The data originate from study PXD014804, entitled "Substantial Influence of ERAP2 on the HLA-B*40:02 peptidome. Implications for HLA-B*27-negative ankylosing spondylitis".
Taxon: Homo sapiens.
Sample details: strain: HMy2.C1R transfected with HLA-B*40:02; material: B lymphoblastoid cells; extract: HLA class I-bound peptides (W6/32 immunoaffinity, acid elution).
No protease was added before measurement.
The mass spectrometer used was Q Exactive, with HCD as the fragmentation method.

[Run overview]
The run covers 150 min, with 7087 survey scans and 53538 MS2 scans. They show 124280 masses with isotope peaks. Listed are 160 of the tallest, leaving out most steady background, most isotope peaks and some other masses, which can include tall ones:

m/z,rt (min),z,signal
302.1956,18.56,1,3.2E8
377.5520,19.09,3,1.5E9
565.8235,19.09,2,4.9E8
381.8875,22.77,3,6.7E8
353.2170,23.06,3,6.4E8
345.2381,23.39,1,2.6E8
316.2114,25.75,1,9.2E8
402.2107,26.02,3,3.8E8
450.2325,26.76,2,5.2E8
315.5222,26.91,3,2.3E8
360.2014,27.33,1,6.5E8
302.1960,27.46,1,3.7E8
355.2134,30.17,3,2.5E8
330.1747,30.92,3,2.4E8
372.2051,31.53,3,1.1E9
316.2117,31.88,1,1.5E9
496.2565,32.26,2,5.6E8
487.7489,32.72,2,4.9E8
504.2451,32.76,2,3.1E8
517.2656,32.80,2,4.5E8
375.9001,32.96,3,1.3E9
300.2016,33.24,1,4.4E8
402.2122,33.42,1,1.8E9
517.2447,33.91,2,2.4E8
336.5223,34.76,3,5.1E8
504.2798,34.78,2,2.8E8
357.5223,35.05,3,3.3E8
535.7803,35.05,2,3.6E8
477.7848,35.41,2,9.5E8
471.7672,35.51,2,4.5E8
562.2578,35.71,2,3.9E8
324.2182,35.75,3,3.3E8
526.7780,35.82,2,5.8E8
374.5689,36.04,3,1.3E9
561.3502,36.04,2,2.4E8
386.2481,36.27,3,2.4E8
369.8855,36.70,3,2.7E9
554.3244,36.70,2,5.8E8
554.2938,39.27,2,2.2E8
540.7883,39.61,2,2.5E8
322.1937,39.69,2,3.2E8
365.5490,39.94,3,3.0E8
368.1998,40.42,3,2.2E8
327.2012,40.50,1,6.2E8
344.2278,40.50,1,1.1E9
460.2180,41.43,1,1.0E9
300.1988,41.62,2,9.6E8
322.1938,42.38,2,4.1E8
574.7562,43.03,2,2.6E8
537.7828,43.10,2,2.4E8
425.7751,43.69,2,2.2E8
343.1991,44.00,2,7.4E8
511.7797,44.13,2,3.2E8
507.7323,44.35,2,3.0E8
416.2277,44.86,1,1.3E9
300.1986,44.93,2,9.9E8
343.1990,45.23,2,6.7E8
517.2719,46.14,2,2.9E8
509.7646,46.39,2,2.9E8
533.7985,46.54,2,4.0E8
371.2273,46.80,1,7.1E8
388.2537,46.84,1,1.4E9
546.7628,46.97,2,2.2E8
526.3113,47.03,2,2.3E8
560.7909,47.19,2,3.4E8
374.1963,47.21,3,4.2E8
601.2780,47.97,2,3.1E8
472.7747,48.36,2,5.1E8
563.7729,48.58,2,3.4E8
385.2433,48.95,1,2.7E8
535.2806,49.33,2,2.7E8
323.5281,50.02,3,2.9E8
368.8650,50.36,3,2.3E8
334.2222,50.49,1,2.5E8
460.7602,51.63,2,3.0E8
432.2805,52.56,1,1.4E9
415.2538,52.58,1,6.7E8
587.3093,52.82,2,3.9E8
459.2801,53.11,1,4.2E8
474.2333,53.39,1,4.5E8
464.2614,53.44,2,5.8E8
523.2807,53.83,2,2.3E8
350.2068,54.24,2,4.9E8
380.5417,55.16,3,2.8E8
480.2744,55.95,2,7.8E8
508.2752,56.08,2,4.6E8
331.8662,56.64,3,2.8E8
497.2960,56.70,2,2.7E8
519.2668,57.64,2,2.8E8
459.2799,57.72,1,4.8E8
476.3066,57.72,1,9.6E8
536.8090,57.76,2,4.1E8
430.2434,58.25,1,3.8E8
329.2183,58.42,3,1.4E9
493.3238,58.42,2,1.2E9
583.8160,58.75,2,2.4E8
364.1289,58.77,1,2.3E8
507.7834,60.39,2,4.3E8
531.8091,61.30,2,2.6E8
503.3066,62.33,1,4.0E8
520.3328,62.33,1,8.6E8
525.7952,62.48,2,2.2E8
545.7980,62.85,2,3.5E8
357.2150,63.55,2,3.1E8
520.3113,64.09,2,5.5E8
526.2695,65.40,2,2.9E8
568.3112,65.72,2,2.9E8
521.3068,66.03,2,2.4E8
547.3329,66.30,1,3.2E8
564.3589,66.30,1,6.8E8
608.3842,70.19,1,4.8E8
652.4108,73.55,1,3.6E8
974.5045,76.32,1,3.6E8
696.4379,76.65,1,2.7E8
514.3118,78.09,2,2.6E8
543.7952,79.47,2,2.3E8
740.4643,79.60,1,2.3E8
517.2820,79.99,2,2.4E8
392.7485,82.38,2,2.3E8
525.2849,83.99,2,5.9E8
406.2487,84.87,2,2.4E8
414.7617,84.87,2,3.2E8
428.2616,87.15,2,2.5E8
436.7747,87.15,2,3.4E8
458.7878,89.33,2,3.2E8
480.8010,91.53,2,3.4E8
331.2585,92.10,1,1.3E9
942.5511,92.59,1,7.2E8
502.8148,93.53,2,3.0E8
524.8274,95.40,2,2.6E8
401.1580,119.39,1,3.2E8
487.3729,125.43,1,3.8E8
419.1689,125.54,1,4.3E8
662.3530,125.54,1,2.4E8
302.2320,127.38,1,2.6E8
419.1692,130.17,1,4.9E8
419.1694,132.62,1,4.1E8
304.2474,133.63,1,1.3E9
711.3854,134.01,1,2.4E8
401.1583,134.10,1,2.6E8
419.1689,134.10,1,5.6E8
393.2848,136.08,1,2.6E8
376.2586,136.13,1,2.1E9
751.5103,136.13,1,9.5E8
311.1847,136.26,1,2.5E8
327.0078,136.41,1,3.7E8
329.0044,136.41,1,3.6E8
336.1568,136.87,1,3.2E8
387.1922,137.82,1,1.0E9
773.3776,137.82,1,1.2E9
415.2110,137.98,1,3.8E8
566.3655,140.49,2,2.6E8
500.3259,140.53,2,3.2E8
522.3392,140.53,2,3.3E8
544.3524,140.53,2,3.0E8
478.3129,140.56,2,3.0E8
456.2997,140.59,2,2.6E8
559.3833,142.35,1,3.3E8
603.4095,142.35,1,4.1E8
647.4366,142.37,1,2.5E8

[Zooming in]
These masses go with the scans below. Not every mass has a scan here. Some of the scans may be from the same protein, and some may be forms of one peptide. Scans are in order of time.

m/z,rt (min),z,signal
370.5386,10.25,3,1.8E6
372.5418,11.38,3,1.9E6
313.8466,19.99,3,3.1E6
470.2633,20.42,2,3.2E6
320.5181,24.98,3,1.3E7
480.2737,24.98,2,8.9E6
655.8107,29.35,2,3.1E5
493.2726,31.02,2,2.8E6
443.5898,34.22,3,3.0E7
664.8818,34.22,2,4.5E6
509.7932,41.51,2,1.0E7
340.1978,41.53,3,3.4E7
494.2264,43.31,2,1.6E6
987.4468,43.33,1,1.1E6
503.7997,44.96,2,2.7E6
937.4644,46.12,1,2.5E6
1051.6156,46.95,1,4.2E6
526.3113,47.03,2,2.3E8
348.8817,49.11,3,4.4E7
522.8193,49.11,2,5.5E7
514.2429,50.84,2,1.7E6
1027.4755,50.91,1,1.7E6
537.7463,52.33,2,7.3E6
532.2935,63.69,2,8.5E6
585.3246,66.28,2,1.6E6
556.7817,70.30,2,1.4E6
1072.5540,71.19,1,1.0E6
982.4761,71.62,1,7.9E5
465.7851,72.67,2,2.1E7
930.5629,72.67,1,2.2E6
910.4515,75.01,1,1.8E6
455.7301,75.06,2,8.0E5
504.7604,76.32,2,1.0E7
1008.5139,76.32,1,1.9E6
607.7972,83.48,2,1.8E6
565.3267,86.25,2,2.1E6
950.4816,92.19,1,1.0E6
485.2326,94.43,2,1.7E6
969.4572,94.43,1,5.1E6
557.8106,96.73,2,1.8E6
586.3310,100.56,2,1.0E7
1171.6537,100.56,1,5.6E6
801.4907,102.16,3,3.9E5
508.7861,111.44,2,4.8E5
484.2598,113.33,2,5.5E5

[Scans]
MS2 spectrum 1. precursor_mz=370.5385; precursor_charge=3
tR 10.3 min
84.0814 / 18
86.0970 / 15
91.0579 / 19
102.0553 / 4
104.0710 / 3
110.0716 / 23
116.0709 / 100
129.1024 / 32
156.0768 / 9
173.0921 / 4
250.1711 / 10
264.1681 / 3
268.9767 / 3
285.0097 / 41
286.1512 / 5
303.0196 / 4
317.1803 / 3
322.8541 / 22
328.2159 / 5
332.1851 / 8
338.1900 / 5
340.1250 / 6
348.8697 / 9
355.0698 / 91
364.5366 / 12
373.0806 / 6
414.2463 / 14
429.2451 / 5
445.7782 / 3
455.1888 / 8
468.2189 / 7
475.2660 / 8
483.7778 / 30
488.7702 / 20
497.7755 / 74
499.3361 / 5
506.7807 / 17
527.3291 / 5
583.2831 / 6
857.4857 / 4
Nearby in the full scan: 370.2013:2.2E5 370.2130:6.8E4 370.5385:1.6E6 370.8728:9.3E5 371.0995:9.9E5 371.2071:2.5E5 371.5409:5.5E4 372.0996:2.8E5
Possible identities:
1. REKIKSDHP [highly likely, 90%]
Ions assigned:
- 116.0709: y1
- 455.1888: y4
- 583.2831: y5
- 286.1512: b2
- 414.2463: b3
- 527.3291: b4
- 264.1681: b4 2+
- 328.2159: b5 2+
- 857.4857: b7
- 429.2451: b7 2+
- 497.7755: b8 2+
- 488.7702: b8-H2O 2+
- 499.3361: a4
- 364.5366: precursor-H2O 3+
- 340.1250: SDH internal
- 468.2189: KSDH internal
- 84.0814: imm. K-NH3
- 86.0970: imm. L/I
- 102.0553: imm. E
- 110.0716: imm. H

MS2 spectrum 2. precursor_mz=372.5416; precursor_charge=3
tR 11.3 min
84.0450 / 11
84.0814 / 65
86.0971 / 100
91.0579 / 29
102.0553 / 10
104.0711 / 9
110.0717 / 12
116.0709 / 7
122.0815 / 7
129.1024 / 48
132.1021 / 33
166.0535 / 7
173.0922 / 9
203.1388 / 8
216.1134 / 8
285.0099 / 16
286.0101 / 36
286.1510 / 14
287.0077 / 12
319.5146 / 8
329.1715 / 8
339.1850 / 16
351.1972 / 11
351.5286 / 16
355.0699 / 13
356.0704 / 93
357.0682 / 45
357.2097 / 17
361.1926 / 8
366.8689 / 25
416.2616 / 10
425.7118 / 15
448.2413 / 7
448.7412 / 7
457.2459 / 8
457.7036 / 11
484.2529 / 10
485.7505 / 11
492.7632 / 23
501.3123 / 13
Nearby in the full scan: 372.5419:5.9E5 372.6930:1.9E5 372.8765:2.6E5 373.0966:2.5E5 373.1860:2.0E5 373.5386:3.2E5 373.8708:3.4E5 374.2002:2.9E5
Possible identities:
1. RENKEKQAL [highly likely, 90%]
Ions assigned:
- 132.1021: y1
- 203.1388: y2
- 286.1510: b2
- 329.1715: b5 2+
- 457.2459: b7 2+
- 492.7632: b8 2+
- 448.2413: b7-H2O 2+
- 484.2529: b8-NH3 2+
- 366.8689: precursor-NH3 3+
- 84.0450: imm. E-H2O
- 84.0814: imm. K-NH3
- 86.0971: imm. L/I
- 102.0553: imm. E
- 448.7412: b7-H2O 2+ 13C

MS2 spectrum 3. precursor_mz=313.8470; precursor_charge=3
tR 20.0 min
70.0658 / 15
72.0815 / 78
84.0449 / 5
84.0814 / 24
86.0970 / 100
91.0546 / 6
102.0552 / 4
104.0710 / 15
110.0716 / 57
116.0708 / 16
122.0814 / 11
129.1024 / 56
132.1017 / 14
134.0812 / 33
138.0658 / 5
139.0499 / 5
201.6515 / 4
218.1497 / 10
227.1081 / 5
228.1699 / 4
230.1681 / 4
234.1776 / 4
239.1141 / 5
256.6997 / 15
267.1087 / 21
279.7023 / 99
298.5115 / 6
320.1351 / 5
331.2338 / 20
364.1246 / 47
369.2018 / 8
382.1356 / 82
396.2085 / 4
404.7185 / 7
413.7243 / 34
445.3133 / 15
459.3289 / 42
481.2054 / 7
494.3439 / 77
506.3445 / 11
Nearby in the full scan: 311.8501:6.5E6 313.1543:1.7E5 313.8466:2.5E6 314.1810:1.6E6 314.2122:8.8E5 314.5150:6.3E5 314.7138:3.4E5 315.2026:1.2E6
Possible identities:
1. HEDVKKAL [almost certain, 99%]
Ions assigned:
- 132.1017: y1
- 331.2338: y3
- 459.3289: y4
- 230.1681: y4 2+
- 279.7023: y5 2+
- 267.1087: b2
- 382.1356: b3
- 481.2054: b4
- 369.2018: b6 2+
- 404.7185: b7 2+
- 364.1246: b3-H2O
- 396.2085: b7-NH3 2+
- 239.1141: a2
- 228.1699: VK internal
- 72.0815: imm. V
- 84.0449: imm. E-H2O
- 84.0814: imm. K-NH3
- 86.0970: imm. L/I
- 102.0552: imm. E
- 110.0716: imm. H

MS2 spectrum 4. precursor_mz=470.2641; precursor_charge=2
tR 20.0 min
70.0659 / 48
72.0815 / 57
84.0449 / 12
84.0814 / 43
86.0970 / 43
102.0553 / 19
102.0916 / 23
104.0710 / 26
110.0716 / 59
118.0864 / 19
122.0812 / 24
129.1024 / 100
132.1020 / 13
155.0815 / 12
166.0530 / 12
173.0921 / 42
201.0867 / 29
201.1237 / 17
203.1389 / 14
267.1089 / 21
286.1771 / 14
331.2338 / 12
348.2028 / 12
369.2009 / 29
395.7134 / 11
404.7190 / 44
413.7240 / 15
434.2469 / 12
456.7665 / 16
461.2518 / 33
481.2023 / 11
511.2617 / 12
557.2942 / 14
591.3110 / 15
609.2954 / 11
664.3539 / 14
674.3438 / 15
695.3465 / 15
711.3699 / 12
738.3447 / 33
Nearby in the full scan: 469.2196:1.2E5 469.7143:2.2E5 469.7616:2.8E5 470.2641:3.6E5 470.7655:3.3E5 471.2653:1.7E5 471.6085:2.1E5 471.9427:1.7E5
The same neutral mass as scan 3, at another charge and at about the same time. The peaks in common include that scan's b2, b4, b6 2+, b7 2+, y1 and y3.
Possible identities:
1. HEDVKKAL [highly likely, 90%]
Ions assigned:
- 132.1020: y1
- 203.1389: y2
- 331.2338: y3
- 267.1089: b2
- 481.2023: b4
- 609.2954: b5
- 369.2009: b6 2+
- 404.7190: b7 2+
- 395.7134: b7-H2O 2+
- 72.0815: imm. V
- 84.0449: imm. E-H2O
- 84.0814: imm. K-NH3
- 86.0970: imm. L/I
- 102.0553: imm. E
- 110.0716: imm. H

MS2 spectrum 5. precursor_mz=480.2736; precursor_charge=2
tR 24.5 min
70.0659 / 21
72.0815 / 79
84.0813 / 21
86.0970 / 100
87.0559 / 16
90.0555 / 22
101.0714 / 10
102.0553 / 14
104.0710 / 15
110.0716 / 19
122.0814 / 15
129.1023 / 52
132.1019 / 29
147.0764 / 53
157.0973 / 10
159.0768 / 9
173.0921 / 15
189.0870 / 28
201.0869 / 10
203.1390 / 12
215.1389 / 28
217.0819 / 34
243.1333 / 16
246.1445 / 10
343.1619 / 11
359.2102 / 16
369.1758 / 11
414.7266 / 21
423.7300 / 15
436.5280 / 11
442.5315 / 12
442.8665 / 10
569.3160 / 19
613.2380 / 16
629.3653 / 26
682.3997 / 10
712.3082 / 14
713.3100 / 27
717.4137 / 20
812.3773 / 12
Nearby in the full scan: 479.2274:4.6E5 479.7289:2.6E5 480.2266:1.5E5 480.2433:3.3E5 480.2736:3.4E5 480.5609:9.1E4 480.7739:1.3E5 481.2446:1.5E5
Possible identities:
1. LEKEEKAL [highly likely, 90%]
Ions assigned:
- 132.1019: y1
- 203.1390: y2
- 717.4137: y6
- 359.2102: y6 2+
- 423.7300: y7 2+
- 243.1333: b2
- 414.7266: b7 2+
- 215.1389: a2
- 84.0813: imm. K-NH3
- 86.0970: imm. L/I
- 102.0553: imm. E

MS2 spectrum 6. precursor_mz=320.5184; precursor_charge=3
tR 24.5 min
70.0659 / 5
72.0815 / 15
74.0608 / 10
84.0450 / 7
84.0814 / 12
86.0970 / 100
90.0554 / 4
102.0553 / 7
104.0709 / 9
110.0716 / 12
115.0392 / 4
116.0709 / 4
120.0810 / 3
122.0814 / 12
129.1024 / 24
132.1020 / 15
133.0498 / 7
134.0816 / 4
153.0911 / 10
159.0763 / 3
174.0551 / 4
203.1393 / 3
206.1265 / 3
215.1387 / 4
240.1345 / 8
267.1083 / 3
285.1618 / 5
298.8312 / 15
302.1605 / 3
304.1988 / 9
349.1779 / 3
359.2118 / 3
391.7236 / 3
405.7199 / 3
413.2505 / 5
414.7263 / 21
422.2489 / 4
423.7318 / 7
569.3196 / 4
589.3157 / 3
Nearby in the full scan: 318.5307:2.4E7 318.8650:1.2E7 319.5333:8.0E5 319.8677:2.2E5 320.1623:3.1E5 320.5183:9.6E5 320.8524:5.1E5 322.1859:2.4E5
Same neutral mass as scan 5, at another charge and at about the same time. Shared peaks include that scan's b7 2+, y1, y2, y6 2+ and y7 2+.
Possible identities:
1. LEKEEKAL [almost certain, 99%]
Ions assigned:
- 132.1020: y1
- 203.1393: y2
- 589.3157: y5
- 359.2118: y6 2+
- 423.7318: y7 2+
- 414.7263: b7 2+
- 405.7199: b7-H2O 2+
- 215.1387: a2
- 84.0450: imm. E-H2O
- 84.0814: imm. K-NH3
- 86.0970: imm. L/I
- 102.0553: imm. E

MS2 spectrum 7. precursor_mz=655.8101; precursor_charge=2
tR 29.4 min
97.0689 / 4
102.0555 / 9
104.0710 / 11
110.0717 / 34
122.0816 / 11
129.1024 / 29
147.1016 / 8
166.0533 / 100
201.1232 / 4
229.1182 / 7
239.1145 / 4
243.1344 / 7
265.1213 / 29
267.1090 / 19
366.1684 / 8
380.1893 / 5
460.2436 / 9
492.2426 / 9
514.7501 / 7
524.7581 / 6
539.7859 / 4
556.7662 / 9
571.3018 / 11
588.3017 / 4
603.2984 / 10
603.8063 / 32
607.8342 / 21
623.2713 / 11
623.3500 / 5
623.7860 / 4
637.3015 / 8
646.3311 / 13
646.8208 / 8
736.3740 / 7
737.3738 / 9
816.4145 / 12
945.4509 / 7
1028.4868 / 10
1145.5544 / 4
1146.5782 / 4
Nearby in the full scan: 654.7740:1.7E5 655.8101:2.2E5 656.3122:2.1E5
Possible identities:
1. TEKQTEVETVM(ox) [almost certain, 99%]
Ions assigned:
- 166.0533: y1
- 265.1213: y2
- 366.1684: y3
- 588.3017: b5
- 816.4145: b7
- 945.4509: b8
- 1145.5544: b10
- 201.1232: y2-CH4SO
- 1028.4868: b9-H2O
- 514.7501: b9-H2O 2+
- 102.0555: imm. E

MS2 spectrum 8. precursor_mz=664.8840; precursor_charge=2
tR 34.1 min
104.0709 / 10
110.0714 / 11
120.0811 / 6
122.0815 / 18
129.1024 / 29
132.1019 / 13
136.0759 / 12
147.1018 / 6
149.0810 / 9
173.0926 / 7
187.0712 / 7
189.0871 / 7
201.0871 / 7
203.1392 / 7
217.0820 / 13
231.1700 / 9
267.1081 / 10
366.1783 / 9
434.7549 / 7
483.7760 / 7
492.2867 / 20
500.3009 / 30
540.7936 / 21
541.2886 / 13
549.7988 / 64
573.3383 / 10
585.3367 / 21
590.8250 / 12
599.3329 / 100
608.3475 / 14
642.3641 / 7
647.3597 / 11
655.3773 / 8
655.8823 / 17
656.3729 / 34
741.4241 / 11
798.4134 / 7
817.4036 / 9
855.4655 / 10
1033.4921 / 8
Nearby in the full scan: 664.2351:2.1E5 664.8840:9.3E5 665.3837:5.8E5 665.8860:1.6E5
Possible identities:
1. KEREVVNKDVL [almost certain, 99%]
Ions assigned:
- 132.1019: y1
- 231.1700: y2
- 741.4241: b6
- 855.4655: b7
- 492.2867: b8 2+
- 549.7988: b9 2+
- 599.3329: b10 2+
- 483.7760: b8-NH3 2+
- 540.7936: b9-H2O 2+
- 541.2886: b9-NH3 2+
- 590.8250: b10-NH3 2+
- 656.3729: precursor-NH3 2+

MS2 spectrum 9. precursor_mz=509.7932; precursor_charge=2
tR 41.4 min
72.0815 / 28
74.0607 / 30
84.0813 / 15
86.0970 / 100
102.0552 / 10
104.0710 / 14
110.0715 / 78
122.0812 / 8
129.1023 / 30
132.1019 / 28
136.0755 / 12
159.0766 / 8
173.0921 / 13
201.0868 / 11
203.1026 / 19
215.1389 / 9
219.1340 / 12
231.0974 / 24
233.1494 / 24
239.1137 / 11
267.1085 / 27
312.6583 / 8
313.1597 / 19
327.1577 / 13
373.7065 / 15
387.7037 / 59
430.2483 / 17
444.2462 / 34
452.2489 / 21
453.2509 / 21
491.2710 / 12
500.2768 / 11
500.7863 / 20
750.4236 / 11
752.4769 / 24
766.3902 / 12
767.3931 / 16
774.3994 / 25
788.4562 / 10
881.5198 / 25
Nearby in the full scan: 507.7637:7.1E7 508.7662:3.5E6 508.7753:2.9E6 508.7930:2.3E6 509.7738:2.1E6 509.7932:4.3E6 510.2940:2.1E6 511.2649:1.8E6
Possible identities:
1. HETRIHIL [almost certain, 99%]
Ions assigned:
- 132.1019: y1
- 752.4769: y6
- 881.5198: y7
- 267.1085: b2
- 774.3994: b6
- 387.7037: b6 2+
- 444.2462: b7 2+
- 239.1137: a2
- 500.7863: precursor-H2O 2+
- 203.1026: ET-CO internal
- 231.0974: ET internal
- 74.0607: imm. T
- 86.0970: imm. L/I
- 102.0552: imm. E
- 110.0715: imm. H

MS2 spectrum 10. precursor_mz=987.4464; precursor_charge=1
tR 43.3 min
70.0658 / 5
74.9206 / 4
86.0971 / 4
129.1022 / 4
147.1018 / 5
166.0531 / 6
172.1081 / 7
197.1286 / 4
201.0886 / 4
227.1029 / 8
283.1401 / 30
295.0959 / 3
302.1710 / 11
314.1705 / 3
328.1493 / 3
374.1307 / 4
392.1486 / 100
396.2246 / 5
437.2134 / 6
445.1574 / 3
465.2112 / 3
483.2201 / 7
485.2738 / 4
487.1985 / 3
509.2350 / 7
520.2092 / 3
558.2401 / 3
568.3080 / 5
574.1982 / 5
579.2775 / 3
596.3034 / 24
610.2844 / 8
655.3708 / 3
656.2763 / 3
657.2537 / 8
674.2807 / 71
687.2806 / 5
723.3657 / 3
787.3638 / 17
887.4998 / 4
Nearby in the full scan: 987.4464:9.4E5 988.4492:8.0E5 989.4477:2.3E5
Possible identities:
1. AELPGQPEM(ox) [almost certain, 99%]
Ions assigned:
- 166.0531: y1
- 295.0959: y2
- 392.1486: y3
- 520.2092: y4
- 674.2807: y6
- 787.3638: y7
- 201.0886: b2
- 314.1705: b3
- 596.3034: b6
- 328.1493: y3-CH4SO
- 610.2844: y6-CH4SO
- 656.2763: y6-H2O
- 657.2537: y6-NH3
- 723.3657: y7-CH4SO
- 579.2775: b6-NH3
- 568.3080: a6
- 227.1029: PE internal
- 283.1401: PGQ internal
- 396.2246: LPGQ internal
- 509.2350: PGQPE internal
- 70.0658: imm. P
- 86.0971: imm. L/I

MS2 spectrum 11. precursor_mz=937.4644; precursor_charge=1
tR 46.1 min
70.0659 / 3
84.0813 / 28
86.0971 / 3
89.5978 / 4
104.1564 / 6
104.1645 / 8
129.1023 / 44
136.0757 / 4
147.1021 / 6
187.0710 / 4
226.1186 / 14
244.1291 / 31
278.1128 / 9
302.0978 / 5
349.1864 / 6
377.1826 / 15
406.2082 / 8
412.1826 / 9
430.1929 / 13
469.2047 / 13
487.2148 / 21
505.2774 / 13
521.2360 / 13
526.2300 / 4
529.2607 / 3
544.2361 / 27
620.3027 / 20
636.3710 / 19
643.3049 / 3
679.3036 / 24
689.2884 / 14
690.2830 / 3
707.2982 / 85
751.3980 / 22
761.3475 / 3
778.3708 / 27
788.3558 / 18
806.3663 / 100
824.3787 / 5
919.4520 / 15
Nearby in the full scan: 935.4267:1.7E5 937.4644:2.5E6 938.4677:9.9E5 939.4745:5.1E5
Possible identities:
1. GEDKGGYVI [almost certain, 99%]
Ions assigned:
- 636.3710: y6
- 751.3980: y7
- 187.0710: b2
- 302.0978: b3
- 430.1929: b4
- 487.2148: b5
- 544.2361: b6
- 707.2982: b7
- 806.3663: b8
- 412.1826: b4-H2O
- 469.2047: b5-H2O
- 526.2300: b6-H2O
- 689.2884: b7-H2O
- 788.3558: b8-H2O
- 679.3036: a7
- 778.3708: a8
- 919.4520: precursor-H2O
- 244.1291: DK internal
- 278.1128: GGY internal
- 377.1826: GGYV internal
- 406.2082: KGGY internal
- 84.0813: imm. K-NH3
- 86.0971: imm. L/I
- 136.0757: imm. Y

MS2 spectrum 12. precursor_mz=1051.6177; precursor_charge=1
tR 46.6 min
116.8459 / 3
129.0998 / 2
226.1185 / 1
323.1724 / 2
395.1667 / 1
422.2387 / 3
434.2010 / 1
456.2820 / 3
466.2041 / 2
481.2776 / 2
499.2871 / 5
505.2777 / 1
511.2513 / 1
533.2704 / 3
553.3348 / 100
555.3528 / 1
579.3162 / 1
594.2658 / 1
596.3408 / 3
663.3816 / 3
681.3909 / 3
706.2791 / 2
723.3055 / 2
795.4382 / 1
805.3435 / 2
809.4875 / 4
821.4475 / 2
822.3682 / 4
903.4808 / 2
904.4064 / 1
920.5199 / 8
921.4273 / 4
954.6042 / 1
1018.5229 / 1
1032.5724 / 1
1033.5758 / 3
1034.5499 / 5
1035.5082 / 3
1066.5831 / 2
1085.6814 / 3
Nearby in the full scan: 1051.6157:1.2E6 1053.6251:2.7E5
Possible identities:
1. IEKQPPQVL [almost certain, 99%]
Ions assigned:
- 456.2820: y4
- 553.3348: y5
- 681.3909: y6
- 809.4875: y7
- 499.2871: b4
- 596.3408: b5
- 821.4475: b7
- 920.5199: b8
- 481.2776: b4-H2O
- 579.3162: b5-NH3
- 226.1185: QP internal
- 323.1724: QPP internal
- 422.2387: PPQV internal

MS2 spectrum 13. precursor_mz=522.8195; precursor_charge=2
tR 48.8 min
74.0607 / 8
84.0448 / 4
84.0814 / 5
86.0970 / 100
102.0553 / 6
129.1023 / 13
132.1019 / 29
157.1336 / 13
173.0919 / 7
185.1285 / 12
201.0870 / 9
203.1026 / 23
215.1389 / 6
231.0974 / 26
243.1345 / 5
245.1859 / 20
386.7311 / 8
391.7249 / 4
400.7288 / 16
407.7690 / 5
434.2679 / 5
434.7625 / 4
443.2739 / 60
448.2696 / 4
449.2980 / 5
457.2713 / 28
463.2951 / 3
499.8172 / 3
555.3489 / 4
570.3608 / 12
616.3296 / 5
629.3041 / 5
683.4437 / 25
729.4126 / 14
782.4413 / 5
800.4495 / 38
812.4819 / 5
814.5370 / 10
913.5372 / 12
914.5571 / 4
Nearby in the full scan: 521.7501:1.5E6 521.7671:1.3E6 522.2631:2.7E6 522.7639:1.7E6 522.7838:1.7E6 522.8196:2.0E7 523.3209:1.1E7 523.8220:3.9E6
Possible identities:
1. TEKKEIAIL [almost certain, 99%]
Ions assigned:
- 132.1019: y1
- 245.1859: y2
- 814.5370: y7
- 407.7690: y7 2+
- 231.0974: b2
- 616.3296: b5
- 729.4126: b6
- 800.4495: b7
- 400.7288: b7 2+
- 913.5372: b8
- 457.2713: b8 2+
- 782.4413: b7-H2O
- 391.7249: b7-H2O 2+
- 448.2696: b8-H2O 2+
- 74.0607: a1
- 203.1026: a2
- 157.1336: IA-CO internal
- 185.1285: IA internal
- 215.1389: EI-CO internal
- 243.1345: EI internal
- 84.0448: imm. E-H2O
- 84.0814: imm. K-NH3
- 86.0970: imm. L/I
- 102.0553: imm. E

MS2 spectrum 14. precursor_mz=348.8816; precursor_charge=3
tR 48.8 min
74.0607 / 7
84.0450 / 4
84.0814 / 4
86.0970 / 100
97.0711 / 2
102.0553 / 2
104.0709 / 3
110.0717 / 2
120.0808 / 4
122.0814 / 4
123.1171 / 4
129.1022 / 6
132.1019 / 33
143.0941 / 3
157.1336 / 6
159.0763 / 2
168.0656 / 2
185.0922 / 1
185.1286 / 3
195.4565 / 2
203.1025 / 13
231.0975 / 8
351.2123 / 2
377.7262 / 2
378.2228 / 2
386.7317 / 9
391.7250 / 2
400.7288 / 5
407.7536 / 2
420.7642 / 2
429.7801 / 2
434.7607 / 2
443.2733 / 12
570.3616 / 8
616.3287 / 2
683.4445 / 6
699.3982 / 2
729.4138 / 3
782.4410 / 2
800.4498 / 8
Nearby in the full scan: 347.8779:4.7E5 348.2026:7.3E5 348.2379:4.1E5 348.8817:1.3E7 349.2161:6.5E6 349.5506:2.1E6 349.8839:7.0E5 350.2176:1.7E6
The same neutral mass as scan 13, at another charge and at about the same time. Recurring here: that scan's b2, b5, b6, b7, b7 2+ and y1.
Possible identities:
1. TEKKEIAIL [almost certain, 99%]
Ions assigned:
- 132.1019: y1
- 231.0975: b2
- 616.3287: b5
- 729.4138: b6
- 800.4498: b7
- 400.7288: b7 2+
- 782.4410: b7-H2O
- 391.7250: b7-H2O 2+
- 74.0607: a1
- 203.1025: a2
- 157.1336: IA-CO internal
- 185.1286: IA internal
- 84.0450: imm. E-H2O
- 84.0814: imm. K-NH3
- 86.0970: imm. L/I
- 102.0553: imm. E

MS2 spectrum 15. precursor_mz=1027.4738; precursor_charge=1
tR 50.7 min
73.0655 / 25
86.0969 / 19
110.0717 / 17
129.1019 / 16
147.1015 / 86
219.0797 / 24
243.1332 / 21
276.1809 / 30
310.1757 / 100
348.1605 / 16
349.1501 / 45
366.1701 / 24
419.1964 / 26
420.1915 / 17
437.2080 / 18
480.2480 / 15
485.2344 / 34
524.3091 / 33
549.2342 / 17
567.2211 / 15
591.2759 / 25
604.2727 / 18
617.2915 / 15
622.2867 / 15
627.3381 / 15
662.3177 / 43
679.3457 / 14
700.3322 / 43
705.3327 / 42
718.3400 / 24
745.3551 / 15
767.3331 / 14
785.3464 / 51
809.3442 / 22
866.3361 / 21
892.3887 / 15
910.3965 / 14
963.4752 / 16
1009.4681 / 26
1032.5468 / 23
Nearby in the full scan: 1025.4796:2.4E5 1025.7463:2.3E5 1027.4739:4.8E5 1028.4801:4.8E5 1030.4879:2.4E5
Possible identities:
1. LEYGQAM(ox)TV [almost certain, 99%]
Ions assigned:
- 366.1701: y3
- 437.2080: y4
- 622.2867: y6
- 785.3464: y7
- 243.1332: b2
- 591.2759: b5
- 662.3177: b6
- 809.3442: b7
- 910.3965: b8
- 348.1605: y3-H2O
- 419.1964: y4-H2O
- 604.2727: y6-H2O
- 767.3331: y7-H2O
- 745.3551: b7-CH4SO
- 892.3887: b8-H2O
- 963.4752: precursor-CH4SO
- 1009.4681: precursor-H2O
- 349.1501: YGQ internal
- 86.0969: imm. L/I

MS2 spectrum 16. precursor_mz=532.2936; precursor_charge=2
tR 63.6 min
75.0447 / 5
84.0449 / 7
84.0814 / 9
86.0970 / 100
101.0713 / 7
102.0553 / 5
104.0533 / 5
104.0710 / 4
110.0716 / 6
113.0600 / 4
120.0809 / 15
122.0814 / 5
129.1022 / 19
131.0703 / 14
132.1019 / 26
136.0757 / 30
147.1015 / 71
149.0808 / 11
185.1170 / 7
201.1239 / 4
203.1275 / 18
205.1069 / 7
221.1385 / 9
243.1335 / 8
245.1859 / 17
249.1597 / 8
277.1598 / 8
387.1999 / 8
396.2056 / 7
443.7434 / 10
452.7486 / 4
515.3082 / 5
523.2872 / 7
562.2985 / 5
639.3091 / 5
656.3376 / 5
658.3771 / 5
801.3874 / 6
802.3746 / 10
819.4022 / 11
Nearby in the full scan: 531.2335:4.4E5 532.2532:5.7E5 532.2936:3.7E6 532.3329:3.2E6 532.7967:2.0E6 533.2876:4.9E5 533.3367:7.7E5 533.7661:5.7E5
Possible identities:
1. QEKNGVYLL [more likely than not, 80%]
2. anything else [less likely, 20%]
Ions assigned:
- 132.1019: y1
- 245.1859: y2
- 656.3376: b6
- 819.4022: b7
- 639.3091: b6-NH3
- 801.3874: b7-H2O
- 802.3746: b7-NH3
- 101.0713: a1
- 523.2872: precursor-H2O 2+
- 84.0449: imm. E-H2O
- 84.0814: imm. K-NH3
- 86.0970: imm. L/I
- 102.0553: imm. E
- 136.0757: imm. Y

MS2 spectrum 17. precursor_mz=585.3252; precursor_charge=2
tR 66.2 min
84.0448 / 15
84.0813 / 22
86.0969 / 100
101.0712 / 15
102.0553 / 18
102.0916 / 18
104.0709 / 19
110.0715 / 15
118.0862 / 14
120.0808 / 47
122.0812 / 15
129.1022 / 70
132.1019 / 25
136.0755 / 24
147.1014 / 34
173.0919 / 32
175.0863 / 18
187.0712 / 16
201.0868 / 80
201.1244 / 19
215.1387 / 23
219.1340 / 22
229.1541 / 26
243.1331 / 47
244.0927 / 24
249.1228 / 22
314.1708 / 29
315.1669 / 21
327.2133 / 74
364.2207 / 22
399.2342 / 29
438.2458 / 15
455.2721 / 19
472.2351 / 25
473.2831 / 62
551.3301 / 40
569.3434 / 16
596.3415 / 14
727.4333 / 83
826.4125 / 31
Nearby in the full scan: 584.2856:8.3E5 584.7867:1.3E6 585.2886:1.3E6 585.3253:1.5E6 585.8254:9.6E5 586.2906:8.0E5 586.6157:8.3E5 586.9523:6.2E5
Possible identities:
1. AELEPLKEQL [highly likely, 90%]
Ions assigned:
- 132.1019: y1
- 727.4333: y6
- 364.2207: y6 2+
- 201.0868: b2
- 314.1708: b3
- 243.1331: y2-NH3
- 173.0919: a2
- 596.3415: PLKEQ internal
- 84.0448: imm. E-H2O
- 84.0813: imm. K-NH3
- 86.0969: imm. L/I
- 101.0712: imm. Q
- 102.0553: imm. E

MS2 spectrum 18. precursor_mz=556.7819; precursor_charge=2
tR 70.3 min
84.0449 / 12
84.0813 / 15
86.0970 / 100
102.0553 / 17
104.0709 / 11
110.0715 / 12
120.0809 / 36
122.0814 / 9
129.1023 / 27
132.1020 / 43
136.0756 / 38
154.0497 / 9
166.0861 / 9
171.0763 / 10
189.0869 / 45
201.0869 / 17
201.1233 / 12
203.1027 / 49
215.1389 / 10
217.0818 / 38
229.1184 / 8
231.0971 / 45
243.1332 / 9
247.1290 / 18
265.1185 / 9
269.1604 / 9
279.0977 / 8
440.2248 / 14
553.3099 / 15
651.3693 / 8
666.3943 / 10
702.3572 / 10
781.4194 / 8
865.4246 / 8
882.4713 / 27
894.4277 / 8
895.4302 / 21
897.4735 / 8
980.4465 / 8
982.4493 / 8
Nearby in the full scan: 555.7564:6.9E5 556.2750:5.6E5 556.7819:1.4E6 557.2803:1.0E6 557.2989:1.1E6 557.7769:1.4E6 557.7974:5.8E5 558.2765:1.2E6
Possible identities:
1. TETDLLNGHL [almost certain, 99%]
Ions assigned:
- 132.1020: y1
- 269.1604: y2
- 440.2248: y4
- 553.3099: y5
- 666.3943: y6
- 781.4194: y7
- 882.4713: y8
- 231.0971: b2
- 203.1027: a2
- 189.0869: TD-CO internal
- 201.1233: DL-CO internal
- 217.0818: TD internal
- 229.1184: DL internal
- 84.0449: imm. E-H2O
- 86.0970: imm. L/I
- 102.0553: imm. E
- 110.0715: imm. H

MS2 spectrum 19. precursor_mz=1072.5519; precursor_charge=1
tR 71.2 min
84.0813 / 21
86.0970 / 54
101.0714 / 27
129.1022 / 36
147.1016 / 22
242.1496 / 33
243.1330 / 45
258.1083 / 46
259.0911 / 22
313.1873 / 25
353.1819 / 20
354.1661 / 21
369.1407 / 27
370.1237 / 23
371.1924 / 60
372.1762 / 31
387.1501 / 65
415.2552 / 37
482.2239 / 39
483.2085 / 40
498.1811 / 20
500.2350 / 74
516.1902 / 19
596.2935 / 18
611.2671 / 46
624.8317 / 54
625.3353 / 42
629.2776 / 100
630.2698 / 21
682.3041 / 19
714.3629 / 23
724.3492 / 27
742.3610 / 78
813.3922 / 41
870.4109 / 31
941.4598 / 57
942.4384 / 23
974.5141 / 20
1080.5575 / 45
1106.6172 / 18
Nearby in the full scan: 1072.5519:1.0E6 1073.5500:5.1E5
Possible identities:
1. LEQEELQAL [almost certain, 99%]
Ions assigned:
- 243.1330: b2
- 371.1924: b3
- 500.2350: b4
- 629.2776: b5
- 742.3610: b6
- 941.4598: b8
- 313.1873: y3-H2O
- 813.3922: y7-NH3
- 942.4384: y8-NH3
- 482.2239: b4-H2O
- 483.2085: b4-NH3
- 611.2671: b5-H2O
- 724.3492: b6-H2O
- 714.3629: a6
- 242.1496: LQ internal
- 258.1083: EQ internal
- 259.0911: EE internal
- 354.1661: EEL-H2O internal
- 369.1407: EQE-H2O internal
- 372.1762: EEL internal
- 387.1501: EQE internal
- 516.1902: EQEE internal
- 86.0970: imm. L/I
- 101.0714: imm. Q

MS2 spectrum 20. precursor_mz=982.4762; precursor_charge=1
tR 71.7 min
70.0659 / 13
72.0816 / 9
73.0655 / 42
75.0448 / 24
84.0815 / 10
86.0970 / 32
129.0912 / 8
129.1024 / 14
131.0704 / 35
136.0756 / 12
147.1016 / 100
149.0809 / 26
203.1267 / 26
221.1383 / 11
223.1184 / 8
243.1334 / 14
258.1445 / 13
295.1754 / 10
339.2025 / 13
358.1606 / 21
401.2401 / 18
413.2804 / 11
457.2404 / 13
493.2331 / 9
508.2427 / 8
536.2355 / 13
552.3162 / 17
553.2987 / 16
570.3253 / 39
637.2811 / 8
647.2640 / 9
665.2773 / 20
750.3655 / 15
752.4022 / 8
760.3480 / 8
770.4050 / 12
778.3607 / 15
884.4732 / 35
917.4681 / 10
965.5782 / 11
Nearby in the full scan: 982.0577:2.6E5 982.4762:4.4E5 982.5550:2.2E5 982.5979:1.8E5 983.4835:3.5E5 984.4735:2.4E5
Possible identities:
1. LEDYSGLSV [almost certain, 99%]
Ions assigned:
- 243.1334: b2
- 358.1606: b3
- 665.2773: b6
- 778.3607: b7
- 647.2640: b6-H2O
- 760.3480: b7-H2O
- 637.2811: a6
- 750.3655: a7
- 72.0816: imm. V
- 86.0970: imm. L/I
- 136.0756: imm. Y

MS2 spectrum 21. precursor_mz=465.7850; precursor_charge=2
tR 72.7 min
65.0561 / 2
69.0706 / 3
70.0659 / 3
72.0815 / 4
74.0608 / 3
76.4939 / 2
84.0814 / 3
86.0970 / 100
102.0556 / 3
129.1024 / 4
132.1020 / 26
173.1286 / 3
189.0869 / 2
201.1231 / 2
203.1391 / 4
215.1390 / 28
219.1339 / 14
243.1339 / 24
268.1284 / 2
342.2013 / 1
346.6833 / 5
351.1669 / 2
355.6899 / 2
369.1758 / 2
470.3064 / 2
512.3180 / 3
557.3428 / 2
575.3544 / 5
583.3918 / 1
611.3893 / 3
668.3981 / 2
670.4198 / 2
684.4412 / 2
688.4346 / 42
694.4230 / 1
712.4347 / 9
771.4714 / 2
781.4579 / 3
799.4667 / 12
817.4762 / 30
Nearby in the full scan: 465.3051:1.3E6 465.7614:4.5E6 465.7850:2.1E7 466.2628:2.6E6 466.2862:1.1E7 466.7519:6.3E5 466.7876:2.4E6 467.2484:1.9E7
Possible identities:
1. IELRVTSL [almost certain, 99%]
Ions assigned:
- 132.1020: y1
- 219.1339: y2
- 575.3544: y5
- 688.4346: y6
- 817.4762: y7
- 243.1339: b2
- 512.3180: b4
- 611.3893: b5
- 712.4347: b6
- 799.4667: b7
- 201.1231: y2-H2O
- 557.3428: y5-H2O
- 670.4198: y6-H2O
- 694.4230: b6-H2O
- 781.4579: b7-H2O
- 215.1390: a2
- 583.3918: a5
- 684.4412: a6
- 771.4714: a7
- 189.0869: TS internal
- 470.3064: LRVT internal
- 72.0815: imm. V
- 74.0608: imm. T
- 86.0970: imm. L/I
- 102.0556: imm. E

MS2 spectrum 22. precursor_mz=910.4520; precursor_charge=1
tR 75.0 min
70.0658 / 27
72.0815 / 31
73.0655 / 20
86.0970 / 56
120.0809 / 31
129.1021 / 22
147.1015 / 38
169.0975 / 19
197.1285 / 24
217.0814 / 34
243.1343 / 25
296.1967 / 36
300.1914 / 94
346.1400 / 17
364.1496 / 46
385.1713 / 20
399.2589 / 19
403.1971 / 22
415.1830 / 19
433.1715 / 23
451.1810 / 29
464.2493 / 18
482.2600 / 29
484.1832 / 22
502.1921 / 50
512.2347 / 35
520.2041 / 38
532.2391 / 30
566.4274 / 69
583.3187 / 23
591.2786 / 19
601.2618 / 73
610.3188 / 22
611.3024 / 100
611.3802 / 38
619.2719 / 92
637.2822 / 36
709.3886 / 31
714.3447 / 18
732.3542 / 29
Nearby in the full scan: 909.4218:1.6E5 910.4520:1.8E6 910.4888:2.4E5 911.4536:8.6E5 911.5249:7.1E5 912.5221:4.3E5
Possible identities:
1. SEFSSVLAA [almost certain, 99%]
Ions assigned:
- 217.0814: b2
- 364.1496: b3
- 451.1810: b4
- 637.2822: b6
- 433.1715: b4-H2O
- 520.2041: b5-H2O
- 619.2719: b6-H2O
- 732.3542: b7-H2O
- 300.1914: SVL internal
- 72.0815: imm. V
- 86.0970: imm. L/I
- 120.0809: imm. F

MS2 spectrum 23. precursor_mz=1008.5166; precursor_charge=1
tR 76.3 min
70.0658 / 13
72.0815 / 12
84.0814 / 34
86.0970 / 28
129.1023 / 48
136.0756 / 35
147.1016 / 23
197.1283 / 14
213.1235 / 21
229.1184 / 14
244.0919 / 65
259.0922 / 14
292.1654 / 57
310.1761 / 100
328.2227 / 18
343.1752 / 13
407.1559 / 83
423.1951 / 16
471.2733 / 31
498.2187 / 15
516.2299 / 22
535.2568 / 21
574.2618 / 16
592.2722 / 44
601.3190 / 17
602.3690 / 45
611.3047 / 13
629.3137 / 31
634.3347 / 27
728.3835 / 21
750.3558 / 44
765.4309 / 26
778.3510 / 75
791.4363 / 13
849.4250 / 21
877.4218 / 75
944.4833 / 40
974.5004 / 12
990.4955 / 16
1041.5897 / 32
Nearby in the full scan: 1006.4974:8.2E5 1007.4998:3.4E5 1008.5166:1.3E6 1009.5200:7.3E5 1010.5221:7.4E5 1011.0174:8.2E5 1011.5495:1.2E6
Possible identities:
1. NEYKGWVL [almost certain, 99%]
Ions assigned:
- 602.3690: y5
- 765.4309: y6
- 244.0919: b2
- 407.1559: b3
- 535.2568: b4
- 592.2722: b5
- 778.3510: b6
- 877.4218: b7
- 574.2618: b5-H2O
- 750.3558: a6
- 849.4250: a7
- 990.4955: precursor-H2O
- 292.1654: YK internal
- 343.1752: GWV internal
- 471.2733: KGWV internal
- 72.0815: imm. V
- 84.0814: imm. K-NH3
- 86.0970: imm. L/I
- 136.0756: imm. Y

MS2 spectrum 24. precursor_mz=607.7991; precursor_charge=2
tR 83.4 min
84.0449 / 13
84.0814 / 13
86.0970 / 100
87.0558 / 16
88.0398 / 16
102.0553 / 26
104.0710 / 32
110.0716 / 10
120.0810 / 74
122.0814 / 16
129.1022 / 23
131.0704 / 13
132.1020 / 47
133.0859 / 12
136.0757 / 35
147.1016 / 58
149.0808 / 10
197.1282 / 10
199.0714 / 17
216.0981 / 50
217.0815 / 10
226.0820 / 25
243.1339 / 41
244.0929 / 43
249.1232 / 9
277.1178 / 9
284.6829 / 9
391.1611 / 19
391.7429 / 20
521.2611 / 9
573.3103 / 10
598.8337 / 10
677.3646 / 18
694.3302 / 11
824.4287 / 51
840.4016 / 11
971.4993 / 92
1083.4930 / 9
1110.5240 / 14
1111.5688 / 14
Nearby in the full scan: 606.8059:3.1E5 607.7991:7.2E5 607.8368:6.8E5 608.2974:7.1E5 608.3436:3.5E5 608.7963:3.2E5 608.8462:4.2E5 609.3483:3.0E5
Possible identities:
1. NEFFRPYEL [highly likely, 90%]
Ions assigned:
- 132.1020: y1
- 521.2611: y4
- 677.3646: y5
- 824.4287: y6
- 971.4993: y7
- 244.0929: b2
- 391.1611: b3
- 694.3302: b5
- 1083.4930: b8
- 243.1339: y2-H2O
- 226.0820: b2-H2O
- 87.0558: a1
- 216.0981: a2
- 249.1232: EF-CO internal
- 277.1178: EF internal
- 84.0449: imm. E-H2O
- 86.0970: imm. L/I
- 102.0553: imm. E
- 120.0810: imm. F
- 136.0757: imm. Y

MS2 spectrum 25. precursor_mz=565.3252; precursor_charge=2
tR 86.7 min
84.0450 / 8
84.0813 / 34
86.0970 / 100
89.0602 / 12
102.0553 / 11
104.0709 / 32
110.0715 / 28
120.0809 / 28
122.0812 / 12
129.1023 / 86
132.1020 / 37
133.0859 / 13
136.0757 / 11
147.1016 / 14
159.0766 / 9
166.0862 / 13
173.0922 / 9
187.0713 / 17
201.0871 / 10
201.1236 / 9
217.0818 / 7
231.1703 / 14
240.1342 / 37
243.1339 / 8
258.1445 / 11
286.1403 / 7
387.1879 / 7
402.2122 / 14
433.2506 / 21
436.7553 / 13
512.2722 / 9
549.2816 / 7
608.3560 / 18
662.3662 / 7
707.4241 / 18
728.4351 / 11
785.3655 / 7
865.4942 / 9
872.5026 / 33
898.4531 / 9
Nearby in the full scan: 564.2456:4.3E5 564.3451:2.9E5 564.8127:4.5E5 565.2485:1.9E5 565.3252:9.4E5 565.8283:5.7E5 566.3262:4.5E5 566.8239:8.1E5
Possible identities:
1. KEPLLFHVF [almost certain, 99%]
Ions assigned:
- 166.0862: y1
- 402.2122: y3
- 549.2816: y4
- 662.3662: y5
- 872.5026: y7
- 436.7553: y7 2+
- 258.1445: b2
- 728.4351: b6
- 865.4942: b7
- 433.2506: b7 2+
- 240.1342: b2-H2O
- 608.3560: PLLFH internal
- 707.4241: PLLFHV internal
- 84.0450: imm. E-H2O
- 84.0813: imm. K-NH3
- 86.0970: imm. L/I
- 102.0553: imm. E
- 110.0715: imm. H
- 120.0809: imm. F

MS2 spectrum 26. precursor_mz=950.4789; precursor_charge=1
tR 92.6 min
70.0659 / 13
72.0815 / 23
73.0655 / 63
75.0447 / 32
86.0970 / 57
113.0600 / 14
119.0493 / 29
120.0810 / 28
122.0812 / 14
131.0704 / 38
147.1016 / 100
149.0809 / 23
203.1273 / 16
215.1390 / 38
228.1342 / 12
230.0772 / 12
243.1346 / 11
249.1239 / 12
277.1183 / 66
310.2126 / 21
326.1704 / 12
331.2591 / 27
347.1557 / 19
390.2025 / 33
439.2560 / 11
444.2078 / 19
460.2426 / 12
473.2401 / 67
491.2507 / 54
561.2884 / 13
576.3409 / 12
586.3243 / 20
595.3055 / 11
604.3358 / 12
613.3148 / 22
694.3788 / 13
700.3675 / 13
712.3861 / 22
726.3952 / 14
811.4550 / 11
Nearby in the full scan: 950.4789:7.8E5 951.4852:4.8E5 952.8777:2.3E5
Possible identities:
1. FEITLNDV [almost certain, 99%]
Ions assigned:
- 347.1557: y3
- 460.2426: y4
- 561.2884: y5
- 277.1183: b2
- 390.2025: b3
- 491.2507: b4
- 604.3358: b5
- 473.2401: b4-H2O
- 586.3243: b5-H2O
- 700.3675: b6-H2O
- 249.1239: a2
- 576.3409: a5
- 215.1390: IT internal
- 228.1342: LN internal
- 230.0772: ND internal
- 243.1346: EI internal
- 444.2078: TLND internal
- 72.0815: imm. V
- 86.0970: imm. L/I
- 120.0810: imm. F

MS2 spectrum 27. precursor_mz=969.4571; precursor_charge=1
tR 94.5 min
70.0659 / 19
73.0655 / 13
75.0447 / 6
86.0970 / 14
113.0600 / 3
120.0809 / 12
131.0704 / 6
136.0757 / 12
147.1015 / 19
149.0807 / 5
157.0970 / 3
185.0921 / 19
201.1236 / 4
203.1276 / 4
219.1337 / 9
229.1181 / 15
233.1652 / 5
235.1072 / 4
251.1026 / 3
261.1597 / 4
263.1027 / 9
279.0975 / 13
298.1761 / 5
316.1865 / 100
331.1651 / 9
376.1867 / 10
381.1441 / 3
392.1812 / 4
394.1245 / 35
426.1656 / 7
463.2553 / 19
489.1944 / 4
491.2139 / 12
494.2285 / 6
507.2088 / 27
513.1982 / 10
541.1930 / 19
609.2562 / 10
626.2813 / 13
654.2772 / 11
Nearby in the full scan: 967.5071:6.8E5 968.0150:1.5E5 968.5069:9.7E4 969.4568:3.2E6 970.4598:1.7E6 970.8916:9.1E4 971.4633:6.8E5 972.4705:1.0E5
Possible identities:
1. IDYDFPSL [almost certain, 99%]
Ions assigned:
- 219.1337: y2
- 316.1865: y3
- 463.2553: y4
- 229.1181: b2
- 392.1812: b3
- 507.2088: b4
- 654.2772: b5
- 298.1761: y3-H2O
- 489.1944: b4-H2O
- 201.1236: a2
- 626.2813: a5
- 157.0970: PS-CO internal
- 185.0921: PS internal
- 235.1072: DF-CO internal
- 251.1026: DY-CO internal
- 263.1027: DF internal
- 279.0975: DY internal
- 394.1245: DYD internal
- 426.1656: YDF internal
- 541.1930: DYDF internal
- 70.0659: imm. P
- 86.0970: imm. L/I
- 120.0809: imm. F
- 136.0757: imm. Y

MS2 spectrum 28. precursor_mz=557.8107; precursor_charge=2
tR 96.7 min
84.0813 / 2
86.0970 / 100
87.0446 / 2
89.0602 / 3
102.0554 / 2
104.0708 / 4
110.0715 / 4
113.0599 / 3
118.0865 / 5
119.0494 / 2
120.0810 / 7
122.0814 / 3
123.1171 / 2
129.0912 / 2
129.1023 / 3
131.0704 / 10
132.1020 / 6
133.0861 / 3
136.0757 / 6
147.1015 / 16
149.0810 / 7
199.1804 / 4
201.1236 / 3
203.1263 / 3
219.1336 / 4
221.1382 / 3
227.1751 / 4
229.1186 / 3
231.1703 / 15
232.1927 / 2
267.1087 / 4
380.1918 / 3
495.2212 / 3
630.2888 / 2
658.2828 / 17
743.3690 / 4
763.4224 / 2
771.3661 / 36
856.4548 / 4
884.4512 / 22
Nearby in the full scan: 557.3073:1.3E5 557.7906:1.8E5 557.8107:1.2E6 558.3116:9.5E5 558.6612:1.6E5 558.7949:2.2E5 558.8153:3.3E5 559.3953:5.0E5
Possible identities:
1. HEIDYILLV [almost certain, 99%]
Ions assigned:
- 118.0865: y1
- 231.1703: y2
- 267.1087: b2
- 380.1918: b3
- 495.2212: b4
- 658.2828: b5
- 771.3661: b6
- 884.4512: b7
- 630.2888: a5
- 743.3690: a6
- 856.4548: a7
- 199.1804: IL-CO internal
- 201.1236: ID-CO internal
- 227.1751: IL internal
- 229.1186: ID internal
- 86.0970: imm. L/I
- 102.0554: imm. E
- 110.0715: imm. H
- 136.0757: imm. Y

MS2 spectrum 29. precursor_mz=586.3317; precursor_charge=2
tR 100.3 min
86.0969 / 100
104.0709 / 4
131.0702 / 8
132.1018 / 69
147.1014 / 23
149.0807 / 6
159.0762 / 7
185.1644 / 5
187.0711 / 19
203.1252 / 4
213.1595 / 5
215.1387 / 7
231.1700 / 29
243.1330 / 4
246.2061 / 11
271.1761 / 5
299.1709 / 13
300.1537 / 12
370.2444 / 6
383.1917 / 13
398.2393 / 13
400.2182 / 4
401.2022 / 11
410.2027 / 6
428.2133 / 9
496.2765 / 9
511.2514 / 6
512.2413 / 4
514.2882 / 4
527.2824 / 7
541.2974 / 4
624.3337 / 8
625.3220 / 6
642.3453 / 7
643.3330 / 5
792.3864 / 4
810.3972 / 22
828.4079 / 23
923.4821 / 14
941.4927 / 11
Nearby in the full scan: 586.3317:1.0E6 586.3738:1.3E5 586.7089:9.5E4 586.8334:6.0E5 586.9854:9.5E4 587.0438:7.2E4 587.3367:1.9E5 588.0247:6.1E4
Possible identities:
1. GELTLEGGALVL [almost certain, 99%]
Ions assigned:
- 132.1018: y1
- 231.1700: y2
- 187.0711: b2
- 300.1537: b3
- 401.2022: b4
- 514.2882: b5
- 643.3330: b6
- 828.4079: b9
- 941.4927: b10
- 213.1595: y2-H2O
- 383.1917: b4-H2O
- 496.2765: b5-H2O
- 625.3220: b6-H2O
- 810.3972: b9-H2O
- 923.4821: b10-H2O
- 159.0762: a2
- 215.1387: LT internal
- 243.1330: EL internal
- 299.1709: GGAL internal
- 86.0969: imm. L/I

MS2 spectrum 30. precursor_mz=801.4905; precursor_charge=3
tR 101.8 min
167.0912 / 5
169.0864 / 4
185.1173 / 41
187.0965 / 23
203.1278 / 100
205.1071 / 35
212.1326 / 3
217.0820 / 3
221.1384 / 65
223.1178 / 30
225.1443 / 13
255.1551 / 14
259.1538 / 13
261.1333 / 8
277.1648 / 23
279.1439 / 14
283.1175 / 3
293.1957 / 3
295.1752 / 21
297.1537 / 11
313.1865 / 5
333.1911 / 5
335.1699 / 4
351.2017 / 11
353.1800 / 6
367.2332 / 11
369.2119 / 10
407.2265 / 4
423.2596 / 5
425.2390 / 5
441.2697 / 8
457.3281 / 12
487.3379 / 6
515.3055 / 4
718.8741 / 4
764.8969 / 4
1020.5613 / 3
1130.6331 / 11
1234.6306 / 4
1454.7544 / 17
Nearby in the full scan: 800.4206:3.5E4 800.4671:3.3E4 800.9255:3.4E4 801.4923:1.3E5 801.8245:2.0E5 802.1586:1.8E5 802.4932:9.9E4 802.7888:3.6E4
Possible identities: unassigned

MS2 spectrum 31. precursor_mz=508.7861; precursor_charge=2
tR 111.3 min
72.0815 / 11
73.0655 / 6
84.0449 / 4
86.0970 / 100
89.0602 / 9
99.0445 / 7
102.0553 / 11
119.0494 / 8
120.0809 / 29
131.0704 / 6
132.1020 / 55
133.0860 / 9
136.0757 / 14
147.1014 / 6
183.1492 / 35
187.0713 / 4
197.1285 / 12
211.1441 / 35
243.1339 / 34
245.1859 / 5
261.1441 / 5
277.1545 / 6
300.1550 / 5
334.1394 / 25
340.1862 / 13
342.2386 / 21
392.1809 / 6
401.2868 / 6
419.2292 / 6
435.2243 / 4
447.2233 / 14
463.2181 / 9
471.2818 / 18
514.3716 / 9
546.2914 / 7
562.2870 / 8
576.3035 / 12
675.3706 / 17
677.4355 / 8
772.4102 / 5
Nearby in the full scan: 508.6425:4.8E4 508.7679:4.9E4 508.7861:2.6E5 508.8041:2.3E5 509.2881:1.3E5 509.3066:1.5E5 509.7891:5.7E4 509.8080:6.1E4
Possible identities:
1. ADFIVPIEI [almost certain, 99%]
Ions assigned:
- 132.1020: y1
- 261.1441: y2
- 471.2818: y4
- 187.0713: b2
- 334.1394: b3
- 447.2233: b4
- 546.2914: b5
- 243.1339: y2-H2O
- 419.2292: a4
- 183.1492: PI-CO internal
- 197.1285: VP internal
- 211.1441: PI internal
- 340.1862: PIE internal
- 72.0815: imm. V
- 84.0449: imm. E-H2O
- 86.0970: imm. L/I
- 102.0553: imm. E
- 120.0809: imm. F

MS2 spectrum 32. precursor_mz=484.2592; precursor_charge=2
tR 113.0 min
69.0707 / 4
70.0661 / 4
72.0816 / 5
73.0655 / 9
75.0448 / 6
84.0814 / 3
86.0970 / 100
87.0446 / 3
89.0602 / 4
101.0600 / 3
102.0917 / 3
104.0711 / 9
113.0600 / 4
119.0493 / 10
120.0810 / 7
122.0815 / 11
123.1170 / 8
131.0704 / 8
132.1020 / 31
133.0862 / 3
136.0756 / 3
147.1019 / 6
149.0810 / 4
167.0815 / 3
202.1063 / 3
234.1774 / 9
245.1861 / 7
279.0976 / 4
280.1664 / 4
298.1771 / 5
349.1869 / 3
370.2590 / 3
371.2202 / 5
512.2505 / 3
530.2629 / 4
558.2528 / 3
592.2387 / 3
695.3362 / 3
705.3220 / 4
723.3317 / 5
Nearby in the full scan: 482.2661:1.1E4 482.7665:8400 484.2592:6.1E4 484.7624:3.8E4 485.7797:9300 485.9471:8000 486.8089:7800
Possible identities:
1. YDFPSLIL [more likely than not, 65%]
2. anything else [less likely, 35%]
Ions assigned:
- 132.1020: y1
- 245.1861: y2
- 279.0976: b2
- 723.3317: b6
- 592.2387: b5-H2O
- 705.3220: b6-H2O
- 695.3362: a6
- 280.1664: PSL-H2O internal
- 298.1771: PSL internal
- 70.0661: imm. P
- 86.0970: imm. L/I
- 120.0810: imm. F
- 136.0756: imm. Y

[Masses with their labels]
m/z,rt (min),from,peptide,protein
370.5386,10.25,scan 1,REKIKSDHP,SSRP1
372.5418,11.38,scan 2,RENKEKQAL,ARHGEF17
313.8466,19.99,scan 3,HEDVKKAL,MCM7
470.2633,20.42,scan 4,HEDVKKAL,MCM7
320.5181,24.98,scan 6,LEKEEKAL,CCPG1
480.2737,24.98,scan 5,LEKEEKAL,CCPG1
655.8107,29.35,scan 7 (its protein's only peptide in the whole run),TEKQTEVETVM(ox),BYSL (rests on one peptide)
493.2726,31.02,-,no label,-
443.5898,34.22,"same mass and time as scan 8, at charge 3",KEREVVNKDVL,MCM7
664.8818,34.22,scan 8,KEREVVNKDVL,MCM7
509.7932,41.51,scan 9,HETRIHIL,NUP205
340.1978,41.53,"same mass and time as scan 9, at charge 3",HETRIHIL,NUP205
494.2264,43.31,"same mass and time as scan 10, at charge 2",AELPGQPEM(ox),RREB1
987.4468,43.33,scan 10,AELPGQPEM(ox),RREB1
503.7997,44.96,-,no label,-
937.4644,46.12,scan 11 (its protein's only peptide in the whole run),GEDKGGYVI,FARSB (rests on one peptide)
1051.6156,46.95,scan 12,IEKQPPQVL,STAT5A (or a close relative)
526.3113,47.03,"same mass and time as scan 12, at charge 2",IEKQPPQVL,STAT5A (or a close relative)
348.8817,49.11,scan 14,TEKKEIAIL,CCPG1
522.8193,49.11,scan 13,TEKKEIAIL,CCPG1
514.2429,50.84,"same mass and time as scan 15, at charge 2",LEYGQAM(ox)TV,SNRNP25
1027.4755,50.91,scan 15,LEYGQAM(ox)TV,SNRNP25
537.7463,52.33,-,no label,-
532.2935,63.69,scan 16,QEKNGVYLL (uncertain),"GCC2, if the peptide is right"
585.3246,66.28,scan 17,AELEPLKEQL,CALCOCO1
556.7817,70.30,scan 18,TETDLLNGHL,ABCG1
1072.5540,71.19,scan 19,LEQEELQAL,CCPG1
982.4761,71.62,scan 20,LEDYSGLSV,STAT5A (or a close relative)
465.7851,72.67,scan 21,IELRVTSL,NUP205
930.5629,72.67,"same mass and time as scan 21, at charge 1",IELRVTSL,NUP205
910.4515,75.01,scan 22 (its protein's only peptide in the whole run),SEFSSVLAA,VAMP7 (rests on one peptide)
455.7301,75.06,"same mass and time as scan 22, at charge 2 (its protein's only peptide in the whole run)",SEFSSVLAA,VAMP7 (rests on one peptide)
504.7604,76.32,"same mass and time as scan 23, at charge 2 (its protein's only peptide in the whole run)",NEYKGWVL,GEMIN6 (rests on one peptide)
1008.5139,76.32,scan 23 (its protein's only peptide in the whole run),NEYKGWVL,GEMIN6 (rests on one peptide)
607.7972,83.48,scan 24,NEFFRPYEL,FIG4
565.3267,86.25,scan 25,KEPLLFHVF,TMEM53
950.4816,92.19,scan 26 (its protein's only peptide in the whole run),FEITLNDV,SELENOT (rests on one peptide)
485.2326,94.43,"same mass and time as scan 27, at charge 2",IDYDFPSL,NIFK
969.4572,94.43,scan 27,IDYDFPSL,NIFK
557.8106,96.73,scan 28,HEIDYILLV,IDI1
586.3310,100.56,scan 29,GELTLEGGALVL,MCM7
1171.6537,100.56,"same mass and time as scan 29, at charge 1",GELTLEGGALVL,MCM7
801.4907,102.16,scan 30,no label,-
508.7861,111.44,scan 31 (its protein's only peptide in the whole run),ADFIVPIEI,CTDSP2 (rests on one peptide)
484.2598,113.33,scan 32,YDFPSLIL (uncertain),"NIFK, if the peptide is right"

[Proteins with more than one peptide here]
- Scans 3, 4, 8 and 29: 3 peptides of DNA replication licensing factor MCM7 (MCM7, P33993). These scans cover residues 89-99, 347-354 and 425-436 of its 719 residues.
- Scans 5, 6, 13, 14 and 19: 3 peptides of Cell cycle progression protein 1 (CCPG1, Q9ULG6). These scans cover residues 45-53, 314-321 and 419-427 of its 757 residues.
- Scans 9 and 21: 2 peptides of Nuclear pore complex protein Nup205 (NUP205, Q92621). These scans cover residues 981-988 and 1122-1129 of its 2012 residues.
- Scans 12 and 20: 2 peptides of Signal transducer and activator of transcription 5A (STAT5A, P42229). These scans cover residues 334-342 and 545-553 of its 794 residues. Each could also come from a close relative.